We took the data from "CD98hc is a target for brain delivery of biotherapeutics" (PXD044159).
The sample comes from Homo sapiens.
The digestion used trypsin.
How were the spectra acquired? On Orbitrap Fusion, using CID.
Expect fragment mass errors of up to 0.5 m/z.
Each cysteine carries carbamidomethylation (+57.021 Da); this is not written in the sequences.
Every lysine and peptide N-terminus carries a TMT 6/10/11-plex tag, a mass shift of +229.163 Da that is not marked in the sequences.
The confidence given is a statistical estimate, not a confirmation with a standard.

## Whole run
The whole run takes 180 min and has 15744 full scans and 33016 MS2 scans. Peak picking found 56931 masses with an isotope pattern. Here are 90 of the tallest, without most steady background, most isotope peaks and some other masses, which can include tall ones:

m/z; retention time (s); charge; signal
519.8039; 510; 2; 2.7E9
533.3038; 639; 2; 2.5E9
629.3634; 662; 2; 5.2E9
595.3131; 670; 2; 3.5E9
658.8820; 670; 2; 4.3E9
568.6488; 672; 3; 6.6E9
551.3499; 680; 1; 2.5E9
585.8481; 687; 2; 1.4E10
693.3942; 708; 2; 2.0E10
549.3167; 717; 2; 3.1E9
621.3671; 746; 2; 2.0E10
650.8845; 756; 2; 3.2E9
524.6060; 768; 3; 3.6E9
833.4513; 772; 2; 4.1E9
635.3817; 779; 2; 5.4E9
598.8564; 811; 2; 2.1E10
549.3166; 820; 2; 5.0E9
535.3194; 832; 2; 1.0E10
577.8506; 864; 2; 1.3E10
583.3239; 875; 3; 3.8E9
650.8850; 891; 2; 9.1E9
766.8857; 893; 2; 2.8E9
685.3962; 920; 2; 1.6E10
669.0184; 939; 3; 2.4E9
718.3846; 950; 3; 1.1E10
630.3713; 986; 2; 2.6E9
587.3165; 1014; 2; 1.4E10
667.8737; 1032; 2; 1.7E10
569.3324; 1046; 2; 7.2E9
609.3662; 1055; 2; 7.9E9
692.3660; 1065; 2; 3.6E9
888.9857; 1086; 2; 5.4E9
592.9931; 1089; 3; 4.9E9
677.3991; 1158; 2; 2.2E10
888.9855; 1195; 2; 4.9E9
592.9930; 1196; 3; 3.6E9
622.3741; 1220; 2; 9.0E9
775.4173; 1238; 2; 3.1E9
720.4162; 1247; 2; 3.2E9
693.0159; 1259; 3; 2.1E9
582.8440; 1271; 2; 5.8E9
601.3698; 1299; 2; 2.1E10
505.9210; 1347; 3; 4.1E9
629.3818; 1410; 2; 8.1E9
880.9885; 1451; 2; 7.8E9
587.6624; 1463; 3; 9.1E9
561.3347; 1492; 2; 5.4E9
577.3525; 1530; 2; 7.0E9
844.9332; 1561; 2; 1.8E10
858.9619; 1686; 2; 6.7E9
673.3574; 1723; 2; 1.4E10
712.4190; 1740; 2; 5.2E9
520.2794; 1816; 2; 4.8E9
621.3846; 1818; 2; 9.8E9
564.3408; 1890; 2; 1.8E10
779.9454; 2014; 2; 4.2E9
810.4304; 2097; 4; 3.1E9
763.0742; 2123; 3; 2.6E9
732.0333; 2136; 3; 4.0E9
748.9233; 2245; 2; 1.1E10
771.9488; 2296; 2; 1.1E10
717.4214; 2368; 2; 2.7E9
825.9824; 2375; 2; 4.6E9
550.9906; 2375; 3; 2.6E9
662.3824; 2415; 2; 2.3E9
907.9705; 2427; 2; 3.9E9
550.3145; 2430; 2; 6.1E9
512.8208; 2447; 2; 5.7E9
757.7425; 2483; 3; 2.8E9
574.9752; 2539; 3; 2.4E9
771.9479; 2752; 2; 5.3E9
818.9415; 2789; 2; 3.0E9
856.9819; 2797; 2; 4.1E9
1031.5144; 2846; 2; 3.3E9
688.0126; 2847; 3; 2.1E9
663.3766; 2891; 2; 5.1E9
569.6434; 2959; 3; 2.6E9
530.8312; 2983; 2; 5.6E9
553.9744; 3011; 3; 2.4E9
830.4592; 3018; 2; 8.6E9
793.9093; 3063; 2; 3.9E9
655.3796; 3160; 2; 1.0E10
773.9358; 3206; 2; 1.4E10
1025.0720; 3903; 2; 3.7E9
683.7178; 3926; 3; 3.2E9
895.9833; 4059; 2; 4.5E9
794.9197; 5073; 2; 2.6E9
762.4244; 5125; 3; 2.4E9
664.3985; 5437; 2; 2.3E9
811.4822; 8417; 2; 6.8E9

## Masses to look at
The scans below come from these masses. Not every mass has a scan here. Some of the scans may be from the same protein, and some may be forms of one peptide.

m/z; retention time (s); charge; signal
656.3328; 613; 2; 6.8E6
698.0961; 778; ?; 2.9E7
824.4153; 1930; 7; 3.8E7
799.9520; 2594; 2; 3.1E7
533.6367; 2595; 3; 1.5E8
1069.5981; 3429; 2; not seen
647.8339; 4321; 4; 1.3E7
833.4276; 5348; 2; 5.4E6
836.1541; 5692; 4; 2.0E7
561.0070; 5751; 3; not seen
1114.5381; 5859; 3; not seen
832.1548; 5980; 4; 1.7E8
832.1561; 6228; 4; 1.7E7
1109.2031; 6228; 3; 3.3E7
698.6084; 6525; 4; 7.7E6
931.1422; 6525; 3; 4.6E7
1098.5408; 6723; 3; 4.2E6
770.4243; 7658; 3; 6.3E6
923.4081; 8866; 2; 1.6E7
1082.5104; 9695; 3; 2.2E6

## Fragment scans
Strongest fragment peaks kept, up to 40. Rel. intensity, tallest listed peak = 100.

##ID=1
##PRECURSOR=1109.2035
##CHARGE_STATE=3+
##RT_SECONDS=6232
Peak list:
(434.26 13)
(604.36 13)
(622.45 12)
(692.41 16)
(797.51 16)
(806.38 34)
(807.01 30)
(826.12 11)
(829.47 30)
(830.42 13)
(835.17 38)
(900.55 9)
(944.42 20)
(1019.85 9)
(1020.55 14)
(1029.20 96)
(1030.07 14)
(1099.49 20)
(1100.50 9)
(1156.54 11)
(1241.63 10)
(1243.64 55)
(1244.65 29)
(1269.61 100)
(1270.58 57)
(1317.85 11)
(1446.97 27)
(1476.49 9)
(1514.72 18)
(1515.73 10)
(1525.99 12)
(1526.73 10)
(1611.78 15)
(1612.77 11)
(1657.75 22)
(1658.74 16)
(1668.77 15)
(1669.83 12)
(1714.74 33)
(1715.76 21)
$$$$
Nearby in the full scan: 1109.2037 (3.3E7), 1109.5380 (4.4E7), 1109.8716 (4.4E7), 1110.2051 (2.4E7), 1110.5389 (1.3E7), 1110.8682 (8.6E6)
Peak labels: 692.41: y6, 829.47: y7, 1243.64: y11, 622.45: y11^2+, 1514.72: y14, 1611.78: y15, 806.38: y15^2+, 1668.77: y16, 835.17: y16^2+, 900.55: y17^2+, 1029.20: y20^2+, 1446.97: y29^2+, 434.26: b2, 604.36: b4, 1099.49: b9, 1156.54: b10, 1269.61: b11, 1526.73: b14, 1657.75: b15, 1714.74: b16, 1317.85: b25^2+, 1476.49: b28^2+, 1525.99: b29^2+, 797.51: y15-H2O^2+, 826.12: y16-H2O^2+, 1241.63: a11, 944.42: y8 or y18^2+, 1100.50: b9 isotope, 1244.65: y11 isotope, 1270.58: b11 isotope, 1515.73: y14 isotope, 1612.77: y15 isotope, 1658.74: b15 isotope, 1669.83: y16 isotope, 1715.76: b16 isotope
Putative peptide: GFP(ox)GP(ox)P(ox)GPDGLP(ox)GSMGPP(ox)GTP(ox)SVDHGFLVTR (low, 45%); or GFP(ox)GPP(ox)GP(ox)DGLP(ox)GSMGPP(ox)GTP(ox)SVDHGFLVTR (very low, 25%)

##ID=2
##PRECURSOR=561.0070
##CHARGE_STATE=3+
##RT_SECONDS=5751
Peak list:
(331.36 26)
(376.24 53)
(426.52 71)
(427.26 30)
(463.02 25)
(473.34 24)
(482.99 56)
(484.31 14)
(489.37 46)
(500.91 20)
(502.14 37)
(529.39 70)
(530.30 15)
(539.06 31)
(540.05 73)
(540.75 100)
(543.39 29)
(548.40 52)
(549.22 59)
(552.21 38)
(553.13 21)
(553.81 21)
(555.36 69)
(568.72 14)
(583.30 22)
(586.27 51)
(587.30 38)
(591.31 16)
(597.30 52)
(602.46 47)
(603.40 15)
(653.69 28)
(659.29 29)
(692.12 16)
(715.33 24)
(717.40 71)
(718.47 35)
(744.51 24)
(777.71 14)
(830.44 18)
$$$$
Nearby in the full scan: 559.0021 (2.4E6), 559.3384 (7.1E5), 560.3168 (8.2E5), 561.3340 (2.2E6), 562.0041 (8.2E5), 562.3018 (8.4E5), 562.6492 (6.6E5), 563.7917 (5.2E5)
Peak labels: 376.24: y1, 489.37: y2, 427.26: y5^2+, 484.31: y6^2+, 540.75: y7^2+, 473.34: b2, 602.46: b3, 715.33: b4, 540.05: b7^2+, 597.30: b8^2+, 653.69: b9^2+, 555.36: parent-H2O^3+
Putative peptide: NEEILHLNLK (fairly high, 90%); or QLDQHLDLLK (very low, 5%)

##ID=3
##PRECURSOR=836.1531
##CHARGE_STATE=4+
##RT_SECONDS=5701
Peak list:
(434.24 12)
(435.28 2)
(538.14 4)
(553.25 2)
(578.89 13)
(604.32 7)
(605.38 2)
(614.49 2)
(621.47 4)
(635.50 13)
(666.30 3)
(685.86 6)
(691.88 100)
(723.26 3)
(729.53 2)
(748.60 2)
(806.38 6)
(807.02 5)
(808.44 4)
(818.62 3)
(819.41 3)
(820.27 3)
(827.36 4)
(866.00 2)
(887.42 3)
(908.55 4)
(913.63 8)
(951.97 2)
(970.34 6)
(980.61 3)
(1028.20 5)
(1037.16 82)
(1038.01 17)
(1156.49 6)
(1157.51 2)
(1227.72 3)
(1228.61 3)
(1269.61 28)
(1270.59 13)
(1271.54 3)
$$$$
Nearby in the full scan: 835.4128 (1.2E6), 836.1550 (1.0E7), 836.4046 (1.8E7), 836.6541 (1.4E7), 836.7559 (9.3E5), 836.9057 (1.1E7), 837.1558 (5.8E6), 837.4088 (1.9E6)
Peak labels: 1227.72: y11, 614.49: y11^2+, 806.38: y15^2+, 908.55: y17^2+, 980.61: y19^2+, 1037.16: y20^2+, 434.24: b2, 604.32: b4, 887.42: b7, 1156.49: b10, 578.89: b10^2+, 1269.61: b11, 866.00: b16^2+, 635.50: y5 or b11^2+, 691.88: y20^3+ or b12^2+, 435.28: b2 isotope, 605.38: b4 isotope, 1157.51: b10 isotope, 1270.59: b11 isotope
Putative peptide: GFP(ox)GP(ox)P(ox)GPDGLP(ox)GSM(ox)GP(ox)P(ox)GTPSVDHGFLVTR (very low, 30%)

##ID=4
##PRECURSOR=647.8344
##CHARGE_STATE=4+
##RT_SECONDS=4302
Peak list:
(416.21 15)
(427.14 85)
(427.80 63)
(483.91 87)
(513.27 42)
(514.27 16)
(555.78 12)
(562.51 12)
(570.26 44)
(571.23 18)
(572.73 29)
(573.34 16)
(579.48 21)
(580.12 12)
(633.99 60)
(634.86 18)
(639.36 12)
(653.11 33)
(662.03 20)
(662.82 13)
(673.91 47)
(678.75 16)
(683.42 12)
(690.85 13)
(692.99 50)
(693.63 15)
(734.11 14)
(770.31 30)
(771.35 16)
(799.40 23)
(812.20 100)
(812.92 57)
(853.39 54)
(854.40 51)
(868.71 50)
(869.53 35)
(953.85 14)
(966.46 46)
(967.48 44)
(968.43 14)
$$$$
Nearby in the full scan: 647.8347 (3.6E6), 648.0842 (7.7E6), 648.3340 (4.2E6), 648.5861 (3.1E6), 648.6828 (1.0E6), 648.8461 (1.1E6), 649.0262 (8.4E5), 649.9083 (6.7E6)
Peak labels: 513.27: y5, 570.26: y6, 633.99: y14^2+, 812.20: y18^2+, 966.46: b8, 690.85: b13^2+, 734.11: b14^2+, 416.21: y4 or b2, 683.42: y7 or y15^2+, 853.39: y9 or b7, 868.71: y19^2+ or b17^2+, 953.85: y21^2+ or b19^2+, 514.27: y5 isotope, 571.23: y6 isotope
Putative peptide: GEP(ox)GPP(ox)GLP(ox)GSVGSP(ox)GVP(ox)GIGPP(ox)GAR (very low, 30%)

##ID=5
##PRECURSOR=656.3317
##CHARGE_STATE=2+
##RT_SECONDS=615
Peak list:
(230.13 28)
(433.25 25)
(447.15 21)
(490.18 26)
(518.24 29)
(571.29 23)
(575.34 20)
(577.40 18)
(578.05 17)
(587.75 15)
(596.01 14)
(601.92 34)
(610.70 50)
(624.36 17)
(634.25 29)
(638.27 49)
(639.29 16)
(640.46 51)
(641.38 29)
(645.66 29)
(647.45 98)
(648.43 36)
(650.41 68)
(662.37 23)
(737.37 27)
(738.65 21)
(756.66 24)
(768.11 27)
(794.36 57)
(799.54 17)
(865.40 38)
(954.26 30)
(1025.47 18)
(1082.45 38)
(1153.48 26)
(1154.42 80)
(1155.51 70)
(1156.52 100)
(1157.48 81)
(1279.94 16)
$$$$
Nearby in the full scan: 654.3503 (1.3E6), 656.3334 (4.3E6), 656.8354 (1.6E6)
Peak labels: 433.25: y2, 650.41: y4, 737.37: y5, 794.36: y6, 865.40: y7, 1025.47: y8, 447.15: b2, 518.24: b3, 662.37: b5, 490.18: a3, 634.25: a5, 575.34: b4 or y3-H2O, 647.45: parent-H2O^2+
Putative peptide: GCAGSGCGK (high, 99%)

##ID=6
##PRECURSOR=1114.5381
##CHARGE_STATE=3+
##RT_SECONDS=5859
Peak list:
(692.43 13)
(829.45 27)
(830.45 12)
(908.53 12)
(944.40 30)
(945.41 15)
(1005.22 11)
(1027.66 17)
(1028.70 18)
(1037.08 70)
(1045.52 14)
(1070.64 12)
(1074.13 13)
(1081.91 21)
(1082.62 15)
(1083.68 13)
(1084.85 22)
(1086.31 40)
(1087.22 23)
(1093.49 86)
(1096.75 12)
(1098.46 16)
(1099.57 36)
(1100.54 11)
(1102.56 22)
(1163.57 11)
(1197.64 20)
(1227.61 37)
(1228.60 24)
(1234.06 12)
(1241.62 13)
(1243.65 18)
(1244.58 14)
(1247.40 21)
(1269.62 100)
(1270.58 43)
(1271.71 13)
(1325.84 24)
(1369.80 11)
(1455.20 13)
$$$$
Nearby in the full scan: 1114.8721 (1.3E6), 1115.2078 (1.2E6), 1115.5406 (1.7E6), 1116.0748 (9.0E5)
Peak labels: 692.43: y6, 829.45: y7, 944.40: y8, 1227.61: y11, 908.53: y17^2+, 1037.08: y20^2+, 1093.49: y21^2+, 1369.80: y27^2+, 1099.57: b9, 1269.62: b11, 1325.84: b25^2+, 1241.62: a11, 945.41: y8 isotope, 1100.54: b9 isotope, 1228.60: y11 isotope, 1270.58: b11 isotope
Putative peptide: GFP(ox)GP(ox)P(ox)GPDGLP(ox)GSM(ox)GP(ox)P(ox)GTPSVDHGFLVTR (very low, 15%); or GFP(ox)GP(ox)P(ox)GPDGLP(ox)GSM(ox)GPP(ox)GTP(ox)SVDHGFLVTR (very low, 10%); or GFP(ox)GPP(ox)GP(ox)DGLP(ox)GSM(ox)GP(ox)P(ox)GTPSVDHGFLVTR (very low, 5%)

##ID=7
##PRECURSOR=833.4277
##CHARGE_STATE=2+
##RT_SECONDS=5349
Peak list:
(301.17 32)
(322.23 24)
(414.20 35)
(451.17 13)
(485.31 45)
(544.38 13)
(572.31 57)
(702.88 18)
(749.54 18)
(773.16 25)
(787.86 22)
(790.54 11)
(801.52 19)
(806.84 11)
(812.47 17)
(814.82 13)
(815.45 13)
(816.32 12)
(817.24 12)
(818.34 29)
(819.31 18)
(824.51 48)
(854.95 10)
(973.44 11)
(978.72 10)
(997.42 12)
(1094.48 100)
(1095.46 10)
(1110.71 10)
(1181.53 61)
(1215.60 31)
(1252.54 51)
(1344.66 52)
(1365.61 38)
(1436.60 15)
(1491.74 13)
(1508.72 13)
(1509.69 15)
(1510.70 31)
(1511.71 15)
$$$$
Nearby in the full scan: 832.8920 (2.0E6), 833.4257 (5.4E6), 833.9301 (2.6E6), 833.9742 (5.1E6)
Peak labels: 322.23: y2, 451.17: y3, 997.42: y8, 1094.48: y9, 1181.53: y10, 1252.54: y11, 1365.61: y12, 301.17: b1, 414.20: b2, 485.31: b3, 572.31: b4, 973.44: b8, 1215.60: b10, 1344.66: b11, 1491.74: b12, 544.38: a4, 824.51: parent-H2O^2+, 1095.46: y9 isotope
Putative peptide: ALASPGSCLEEFR (high, 99%)

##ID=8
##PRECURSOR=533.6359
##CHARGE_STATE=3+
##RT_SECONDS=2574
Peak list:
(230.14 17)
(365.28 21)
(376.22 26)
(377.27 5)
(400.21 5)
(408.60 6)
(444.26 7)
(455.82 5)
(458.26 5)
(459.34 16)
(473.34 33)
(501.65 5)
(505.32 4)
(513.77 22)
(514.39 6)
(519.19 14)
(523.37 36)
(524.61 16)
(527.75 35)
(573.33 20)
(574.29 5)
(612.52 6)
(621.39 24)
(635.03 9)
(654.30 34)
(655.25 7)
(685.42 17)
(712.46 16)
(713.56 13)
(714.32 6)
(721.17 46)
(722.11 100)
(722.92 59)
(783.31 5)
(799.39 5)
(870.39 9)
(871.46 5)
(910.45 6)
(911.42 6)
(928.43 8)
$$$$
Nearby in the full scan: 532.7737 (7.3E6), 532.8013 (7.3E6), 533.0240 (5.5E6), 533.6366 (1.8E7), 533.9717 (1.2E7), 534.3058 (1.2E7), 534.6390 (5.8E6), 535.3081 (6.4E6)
Peak labels: 376.22: y1, 523.37: y2, 654.30: y3, 783.31: y4, 870.39: y5, 513.77: y6^2+, 635.03: y8^2+, 444.26: b2, 573.33: b3, 365.28: b4^2+, 408.60: b5^2+, 473.34: b6^2+, 612.52: b8^2+, 799.39: b5-NH3, 928.43: b6-NH3, 527.75: parent-H2O^3+, 377.27: y1 isotope, 574.29: b3 isotope, 655.25: y3 isotope, 871.46: y5 isotope
Putative peptide: TIERSEMFK (high, 99%)

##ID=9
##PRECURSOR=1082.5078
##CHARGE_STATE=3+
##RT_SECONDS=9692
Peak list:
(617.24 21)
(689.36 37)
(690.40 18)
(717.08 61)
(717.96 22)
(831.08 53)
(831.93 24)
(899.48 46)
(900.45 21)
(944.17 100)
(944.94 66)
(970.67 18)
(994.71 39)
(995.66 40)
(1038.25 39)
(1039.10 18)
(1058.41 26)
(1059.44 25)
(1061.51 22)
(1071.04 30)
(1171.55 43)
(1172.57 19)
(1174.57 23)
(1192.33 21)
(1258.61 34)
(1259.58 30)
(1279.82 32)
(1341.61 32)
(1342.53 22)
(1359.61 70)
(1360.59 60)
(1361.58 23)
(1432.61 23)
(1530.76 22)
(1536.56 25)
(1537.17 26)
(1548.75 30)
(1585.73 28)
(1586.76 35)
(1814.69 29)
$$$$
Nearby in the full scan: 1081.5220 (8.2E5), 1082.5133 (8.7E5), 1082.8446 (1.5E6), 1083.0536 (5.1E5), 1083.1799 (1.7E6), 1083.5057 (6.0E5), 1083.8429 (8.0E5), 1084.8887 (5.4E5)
Peak labels: 689.36: y6, 899.48: y8, 970.67: y9, 1432.61: y13, 717.08: y13^2+, 831.08: y15^2+, 944.17: y17^2+, 994.71: y18^2+, 1038.25: y19^2+, 1058.41: b6, 1171.55: b7, 1258.61: b8, 1359.61: b9, 1585.73: b11, 1536.56: b25^2+, 1341.61: b9-H2O, 690.40: y6 isotope, 900.45: y8 isotope, 1172.57: b7 isotope, 1259.58: b8 isotope, 1342.53: b9-H2O isotope, 1360.59: b9 isotope
Putative peptide: NDYSYWLSTPEPMPM(ox)SMAPITGENIR (low, 45%); or NDYSYWLSTPEPMPMSM(ox)APITGENIR (very low, 30%); or NDYSYWLSTPEPMP(ox)MSMAPITGENIR (very low, 10%)

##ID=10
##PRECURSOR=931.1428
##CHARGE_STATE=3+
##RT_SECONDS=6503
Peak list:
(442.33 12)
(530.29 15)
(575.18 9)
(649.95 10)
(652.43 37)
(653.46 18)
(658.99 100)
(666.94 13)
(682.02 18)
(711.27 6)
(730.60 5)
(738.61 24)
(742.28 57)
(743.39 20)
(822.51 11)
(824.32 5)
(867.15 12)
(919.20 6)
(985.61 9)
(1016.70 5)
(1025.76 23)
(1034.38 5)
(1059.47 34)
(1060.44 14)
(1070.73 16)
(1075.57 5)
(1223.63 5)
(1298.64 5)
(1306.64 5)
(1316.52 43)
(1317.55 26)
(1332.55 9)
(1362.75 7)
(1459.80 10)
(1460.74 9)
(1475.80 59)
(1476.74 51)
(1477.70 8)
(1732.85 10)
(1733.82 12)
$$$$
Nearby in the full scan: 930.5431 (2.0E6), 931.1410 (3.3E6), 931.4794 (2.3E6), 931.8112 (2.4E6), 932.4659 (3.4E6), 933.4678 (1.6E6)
Peak labels: 742.28: y7, 1059.47: y10, 530.29: y10^2+, 1316.52: y13, 658.99: y13^2+, 985.61: y20^2+, 1070.73: y22^2+, 442.33: b2, 652.43: b4, 822.51: b6, 1362.75: b12, 682.02: b12^2+, 1475.80: b13, 738.61: b13^2+, 1732.85: b16, 867.15: b16^2+, 1025.76: b19^2+, 1298.64: y13-H2O, 649.95: y13-H2O^2+, 1016.70: b19-H2O^2+, 653.46: b4 isotope, 743.39: y7 isotope, 1060.44: y10 isotope, 1317.55: y13 isotope, 1476.74: b13 isotope, 1733.82: b16 isotope
Putative peptide: IVPLP(ox)GP(ox)P(ox)GAEGLP(ox)GSP(ox)GFP(ox)GPQGDR (very low, 35%)

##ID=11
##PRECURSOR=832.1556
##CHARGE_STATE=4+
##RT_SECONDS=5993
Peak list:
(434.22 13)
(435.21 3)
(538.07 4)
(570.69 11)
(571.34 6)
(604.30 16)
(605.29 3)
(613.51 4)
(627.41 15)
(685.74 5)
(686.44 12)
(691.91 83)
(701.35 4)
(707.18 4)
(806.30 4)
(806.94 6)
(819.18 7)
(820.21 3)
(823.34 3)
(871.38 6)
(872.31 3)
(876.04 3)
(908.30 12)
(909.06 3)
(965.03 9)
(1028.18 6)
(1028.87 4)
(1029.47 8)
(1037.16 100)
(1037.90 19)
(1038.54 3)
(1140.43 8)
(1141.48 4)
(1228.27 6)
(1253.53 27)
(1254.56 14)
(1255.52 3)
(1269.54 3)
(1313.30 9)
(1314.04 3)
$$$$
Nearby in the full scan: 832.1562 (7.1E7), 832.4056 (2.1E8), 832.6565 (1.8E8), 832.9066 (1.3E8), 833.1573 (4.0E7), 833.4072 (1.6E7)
Peak labels: 806.30: y15^2+, 1037.16: y20^2+, 691.91: y20^3+, 1228.27: y24^2+, 1313.30: y26^2+, 965.03: y29^3+, 434.22: b2, 604.30: b4, 701.35: b5, 871.38: b7, 1140.43: b10, 570.69: b10^2+, 1253.53: b11, 627.41: b11^2+, 908.30: y17^2+ or y27^3+, 435.21: b2 isotope, 605.29: b4 isotope, 872.31: b7 isotope, 1141.48: b10 isotope, 1254.56: b11 isotope
Putative peptide: GFP(ox)GPP(ox)GPDGLP(ox)GSM(ox)GPP(ox)GTP(ox)SVDHGFLVTR (very low, 20%); or GFP(ox)GPP(ox)GPDGLP(ox)GSM(ox)GP(ox)P(ox)GTPSVDHGFLVTR (very low, 20%)

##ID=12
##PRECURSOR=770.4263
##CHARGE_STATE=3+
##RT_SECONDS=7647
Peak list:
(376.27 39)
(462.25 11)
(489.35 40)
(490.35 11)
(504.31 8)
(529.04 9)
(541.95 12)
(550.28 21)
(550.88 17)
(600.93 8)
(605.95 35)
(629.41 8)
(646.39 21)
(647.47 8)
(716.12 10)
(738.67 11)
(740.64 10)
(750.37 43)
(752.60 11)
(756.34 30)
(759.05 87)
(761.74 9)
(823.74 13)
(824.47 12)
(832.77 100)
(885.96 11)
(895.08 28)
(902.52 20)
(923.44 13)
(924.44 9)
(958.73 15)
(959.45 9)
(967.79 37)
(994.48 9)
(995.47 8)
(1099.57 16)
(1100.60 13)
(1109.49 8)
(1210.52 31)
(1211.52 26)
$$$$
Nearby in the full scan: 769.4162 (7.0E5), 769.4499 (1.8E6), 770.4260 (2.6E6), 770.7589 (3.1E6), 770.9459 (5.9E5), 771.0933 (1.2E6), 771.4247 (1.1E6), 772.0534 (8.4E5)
Peak labels: 376.27: y1, 489.35: y2, 646.39: y3, 1099.57: y7, 550.28: y7^2+, 600.93: y8^2+, 824.47: b5, 923.44: b6, 994.48: b7, 1109.49: b8, 1210.52: b9, 605.95: b9^2+, 832.77: b13^2+, 967.79: b15^2+, 629.41: y3-NH3, 490.35: y2 isotope, 647.47: y3 isotope, 924.44: b6 isotope, 1100.60: y7 isotope, 1211.52: b9 isotope
Putative peptide: QSFTMVADTPENLR(cit)LK (fairly high, 90%)

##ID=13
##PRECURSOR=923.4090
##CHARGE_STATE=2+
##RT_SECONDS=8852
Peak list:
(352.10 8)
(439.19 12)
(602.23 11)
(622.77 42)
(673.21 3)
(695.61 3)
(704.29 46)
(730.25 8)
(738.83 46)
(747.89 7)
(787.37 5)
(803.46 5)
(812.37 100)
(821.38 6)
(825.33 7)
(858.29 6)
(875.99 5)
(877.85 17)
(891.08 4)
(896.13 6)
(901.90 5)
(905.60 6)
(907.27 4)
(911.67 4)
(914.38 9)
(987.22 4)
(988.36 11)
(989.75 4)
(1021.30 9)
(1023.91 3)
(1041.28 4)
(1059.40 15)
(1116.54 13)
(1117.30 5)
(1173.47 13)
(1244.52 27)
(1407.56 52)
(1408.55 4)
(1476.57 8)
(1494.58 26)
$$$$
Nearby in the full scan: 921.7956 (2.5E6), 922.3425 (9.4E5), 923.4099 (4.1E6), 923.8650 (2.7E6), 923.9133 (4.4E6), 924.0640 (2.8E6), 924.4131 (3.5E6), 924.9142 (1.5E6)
Peak labels: 352.10: y2, 439.19: y3, 602.23: y4, 673.21: y5, 787.37: y6, 858.29: y7, 1021.30: y8, 825.33: b5, 988.36: b6, 1059.40: b7, 1173.47: b8, 1244.52: b9, 1407.56: b10, 1494.58: b11, 1041.28: b7-H2O, 1476.57: b11-H2O, 914.38: parent-H2O^2+, 1408.55: b10 isotope
Putative peptide: GTCNYYANAYSFW (high, 99%)

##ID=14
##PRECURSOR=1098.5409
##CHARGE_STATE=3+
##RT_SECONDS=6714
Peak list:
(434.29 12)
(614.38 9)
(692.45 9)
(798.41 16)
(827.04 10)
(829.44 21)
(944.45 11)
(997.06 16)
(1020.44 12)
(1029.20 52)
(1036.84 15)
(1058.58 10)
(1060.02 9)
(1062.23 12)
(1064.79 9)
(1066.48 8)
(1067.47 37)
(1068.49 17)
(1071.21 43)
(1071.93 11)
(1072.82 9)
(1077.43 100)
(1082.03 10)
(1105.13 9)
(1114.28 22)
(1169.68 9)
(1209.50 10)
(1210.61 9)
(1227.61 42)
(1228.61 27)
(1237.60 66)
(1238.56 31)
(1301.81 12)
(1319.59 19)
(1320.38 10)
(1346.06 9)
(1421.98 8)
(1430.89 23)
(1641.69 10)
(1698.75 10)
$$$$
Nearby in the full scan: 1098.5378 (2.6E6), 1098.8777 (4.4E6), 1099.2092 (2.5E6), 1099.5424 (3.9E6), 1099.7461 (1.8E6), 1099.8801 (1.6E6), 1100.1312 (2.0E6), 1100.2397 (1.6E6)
Peak labels: 692.45: y6, 829.44: y7, 944.45: y8, 1227.61: y11, 614.38: y11^2+, 827.04: y16^2+, 1029.20: y20^2+, 1114.28: y22^2+, 1346.06: y27^2+, 1430.89: y29^2+, 434.29: b2, 1067.47: b9, 1237.60: b11, 1641.69: b15, 1698.75: b16, 1301.81: b25^2+, 1105.13: y22-H2O^2+, 798.41: b6 or y15^2+, 1020.44: y20-NH3^2+ or y20-H2O^2+, 1068.49: b9 isotope, 1228.61: y11 isotope, 1238.56: b11 isotope
Putative peptide: GFP(ox)GPPGPDGLP(ox)GSM(ox)GPP(ox)GTPSVDHGFLVTR (very low, 15%); or GFPGPP(ox)GPDGLP(ox)GSM(ox)GPP(ox)GTPSVDHGFLVTR (very low, 15%)

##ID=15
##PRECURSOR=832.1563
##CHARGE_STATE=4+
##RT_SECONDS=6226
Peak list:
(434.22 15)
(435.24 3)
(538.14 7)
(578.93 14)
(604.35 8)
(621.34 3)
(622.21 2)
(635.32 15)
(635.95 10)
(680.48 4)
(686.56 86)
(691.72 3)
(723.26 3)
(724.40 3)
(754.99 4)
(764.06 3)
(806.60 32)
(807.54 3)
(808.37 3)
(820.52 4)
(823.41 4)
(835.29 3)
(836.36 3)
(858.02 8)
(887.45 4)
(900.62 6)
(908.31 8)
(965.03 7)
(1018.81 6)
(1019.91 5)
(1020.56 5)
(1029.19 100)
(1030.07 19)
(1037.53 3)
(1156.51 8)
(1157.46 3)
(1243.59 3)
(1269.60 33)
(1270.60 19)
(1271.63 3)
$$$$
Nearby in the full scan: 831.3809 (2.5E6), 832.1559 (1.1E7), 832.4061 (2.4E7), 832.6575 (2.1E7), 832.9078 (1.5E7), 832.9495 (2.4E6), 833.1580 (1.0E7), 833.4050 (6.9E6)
Peak labels: 635.32: y5, 1243.59: y11, 806.60: y15^2+, 900.62: y17^2+, 1029.19: y20^2+, 686.56: y20^3+, 434.22: b2, 604.35: b4, 887.45: b7, 1156.51: b10, 578.93: b10^2+, 1269.60: b11, 858.02: b16^2+, 820.52: b15-H2O^2+, 435.24: b2 isotope, 1157.46: b10 isotope, 1270.60: b11 isotope
Putative peptide: GFP(ox)GP(ox)P(ox)GPDGLP(ox)GSMGPP(ox)GTP(ox)SVDHGFLVTR (very low, 30%)

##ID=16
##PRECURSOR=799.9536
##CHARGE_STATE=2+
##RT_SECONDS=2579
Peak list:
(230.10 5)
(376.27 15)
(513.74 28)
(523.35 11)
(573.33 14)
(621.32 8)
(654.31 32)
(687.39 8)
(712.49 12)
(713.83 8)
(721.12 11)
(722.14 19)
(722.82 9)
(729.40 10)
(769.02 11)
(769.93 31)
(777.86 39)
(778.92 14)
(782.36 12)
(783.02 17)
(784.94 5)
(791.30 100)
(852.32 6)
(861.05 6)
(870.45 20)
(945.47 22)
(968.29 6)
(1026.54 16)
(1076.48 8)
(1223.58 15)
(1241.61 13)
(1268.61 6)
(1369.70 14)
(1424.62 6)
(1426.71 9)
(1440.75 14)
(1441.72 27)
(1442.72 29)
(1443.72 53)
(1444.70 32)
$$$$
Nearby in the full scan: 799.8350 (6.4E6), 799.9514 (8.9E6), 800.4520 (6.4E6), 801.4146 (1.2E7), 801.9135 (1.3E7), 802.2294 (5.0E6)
The same neutral mass as scan 8, at another charge and at about the same time. Shared peaks include scan 8's b3, y1, y2, y3, y5 and y6^2+.
Peak labels: 376.27: y1, 523.35: y2, 654.31: y3, 870.45: y5, 1026.54: y6, 513.74: y6^2+, 1268.61: y8, 573.33: b3, 729.40: b4, 945.47: b6, 1076.48: b7, 1223.58: b8, 852.32: y5-H2O, 712.49: b4-NH3, 791.30: parent-H2O^2+
Putative peptide: TIERSEMFK (high, 99%)

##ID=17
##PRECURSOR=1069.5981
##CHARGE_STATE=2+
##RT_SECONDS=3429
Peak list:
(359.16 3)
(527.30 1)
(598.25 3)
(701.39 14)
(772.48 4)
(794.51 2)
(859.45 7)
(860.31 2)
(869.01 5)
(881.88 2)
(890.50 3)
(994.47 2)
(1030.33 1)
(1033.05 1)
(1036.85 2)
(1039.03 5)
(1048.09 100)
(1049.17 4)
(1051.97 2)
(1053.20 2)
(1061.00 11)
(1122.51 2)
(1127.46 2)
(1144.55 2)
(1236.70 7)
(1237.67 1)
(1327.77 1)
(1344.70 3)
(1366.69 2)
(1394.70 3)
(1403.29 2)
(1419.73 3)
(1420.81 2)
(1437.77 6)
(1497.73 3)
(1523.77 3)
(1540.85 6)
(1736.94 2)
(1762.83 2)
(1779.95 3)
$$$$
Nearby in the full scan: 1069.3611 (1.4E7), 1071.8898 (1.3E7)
Peak labels: 701.39: y6, 772.48: y7, 859.45: y8, 1344.70: y12, 1540.85: y14, 1779.95: y17, 890.50: y17^2+, 359.16: b1, 527.30: b3, 598.25: b4, 794.51: b6, 994.47: b8, 1122.51: b9, 1366.69: b11, 1437.77: b12, 1523.77: y14-NH3, 1419.73: b12-H2O, 860.31: y8 isotope
Putative peptide: EPAAPVSIQR(cit)SAPGGGGK (medium, 65%); or EPAAPVSIQ(deam)RSAPGGGGK (very low, 20%)

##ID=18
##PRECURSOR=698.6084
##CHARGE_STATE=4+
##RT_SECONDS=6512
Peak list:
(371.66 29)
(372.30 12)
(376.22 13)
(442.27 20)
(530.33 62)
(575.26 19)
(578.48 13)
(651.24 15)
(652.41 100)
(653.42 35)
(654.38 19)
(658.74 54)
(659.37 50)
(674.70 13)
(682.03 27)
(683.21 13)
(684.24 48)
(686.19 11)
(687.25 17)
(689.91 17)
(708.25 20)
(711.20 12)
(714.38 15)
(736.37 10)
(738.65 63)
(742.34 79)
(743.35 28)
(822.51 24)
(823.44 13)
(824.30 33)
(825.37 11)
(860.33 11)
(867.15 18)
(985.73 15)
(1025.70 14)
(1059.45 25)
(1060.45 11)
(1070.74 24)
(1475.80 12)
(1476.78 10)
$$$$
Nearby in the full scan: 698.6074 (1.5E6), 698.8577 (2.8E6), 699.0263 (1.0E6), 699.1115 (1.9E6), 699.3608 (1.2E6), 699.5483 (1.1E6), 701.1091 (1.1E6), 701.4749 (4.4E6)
Peak labels: 742.34: y7, 371.66: y7^2+, 1059.45: y10, 530.33: y10^2+, 658.74: y13^2+, 985.73: y20^2+, 1070.74: y22^2+, 442.27: b2, 652.41: b4, 822.51: b6, 682.03: b12^2+, 1475.80: b13, 738.65: b13^2+, 867.15: b16^2+, 1025.70: b19^2+, 653.42: b4 isotope, 743.35: y7 isotope, 1060.45: y10 isotope, 1476.78: b13 isotope
Putative peptide: IVPLP(ox)GP(ox)P(ox)GAEGLP(ox)GSP(ox)GFP(ox)GPQGDR (very low, 35%)

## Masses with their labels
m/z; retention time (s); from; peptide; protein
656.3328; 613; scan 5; GCAGSGCGK; COL4A1
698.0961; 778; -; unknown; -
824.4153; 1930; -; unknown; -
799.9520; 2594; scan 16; TIERSEMFK; COL4A1
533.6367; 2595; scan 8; TIERSEMFK; COL4A1
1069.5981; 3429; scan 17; EPAAPVSIQR(cit)SAPGGGGK (site uncertain); LASP1
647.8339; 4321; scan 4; GEP(ox)GPP(ox)GLP(ox)GSVGSP(ox)GVP(ox)GIGPP(ox)GAR (only a guess); COL4A1, if the peptide is right
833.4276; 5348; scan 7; ALASPGSCLEEFR; COL4A1 (or a close relative)
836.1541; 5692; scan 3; GFP(ox)GP(ox)P(ox)GPDGLP(ox)GSM(ox)GP(ox)P(ox)GTPSVDHGFLVTR (only a guess); COL4A1, if the peptide is right
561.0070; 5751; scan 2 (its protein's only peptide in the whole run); NEEILHLNLK; PCNT (rests on one peptide)
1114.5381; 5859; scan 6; GFP(ox)GP(ox)P(ox)GPDGLP(ox)GSM(ox)GP(ox)P(ox)GTPSVDHGFLVTR (only a guess); COL4A1, if the peptide is right
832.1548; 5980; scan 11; GFP(ox)GPP(ox)GPDGLP(ox)GSM(ox)GPP(ox)GTP(ox)SVDHGFLVTR (only a guess); COL4A1, if the peptide is right
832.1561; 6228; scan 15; GFP(ox)GP(ox)P(ox)GPDGLP(ox)GSMGPP(ox)GTP(ox)SVDHGFLVTR (only a guess); COL4A1, if the peptide is right
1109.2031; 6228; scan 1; GFP(ox)GP(ox)P(ox)GPDGLP(ox)GSMGPP(ox)GTP(ox)SVDHGFLVTR (only a guess); COL4A1, if the peptide is right
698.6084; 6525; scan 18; IVPLP(ox)GP(ox)P(ox)GAEGLP(ox)GSP(ox)GFP(ox)GPQGDR (only a guess); COL4A1, if the peptide is right
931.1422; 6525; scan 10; IVPLP(ox)GP(ox)P(ox)GAEGLP(ox)GSP(ox)GFP(ox)GPQGDR (only a guess); COL4A1, if the peptide is right
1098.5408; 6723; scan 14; GFP(ox)GPPGPDGLP(ox)GSM(ox)GPP(ox)GTPSVDHGFLVTR (only a guess); COL4A1, if the peptide is right
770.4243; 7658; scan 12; QSFTMVADTPENLR(cit)LK; LASP1
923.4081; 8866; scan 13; GTCNYYANAYSFW; COL4A1
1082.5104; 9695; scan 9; NDYSYWLSTPEPMPM(ox)SMAPITGENIR (site uncertain); COL4A1

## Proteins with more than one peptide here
- Scans 5, 7, 8, 9, 13 and 16: 5 peptides of Collagen alpha-1(IV) chain (COL4A1, P02462). These scans cover residues 30-38, 1517-1542, 1597-1609, 1620-1632 and 1635-1643 of its 1669 residues. 1 of the peptides could also come from a close relative. Scans 1, 3, 4, 6, 10, 11, 14, 15 and 18 may belong here too.
- Scans 12 and 17: 2 peptides of LIM and SH3 domain protein 1 (LASP1, Q14847). These scans cover residues 60-75 and 188-205 of its 261 residues.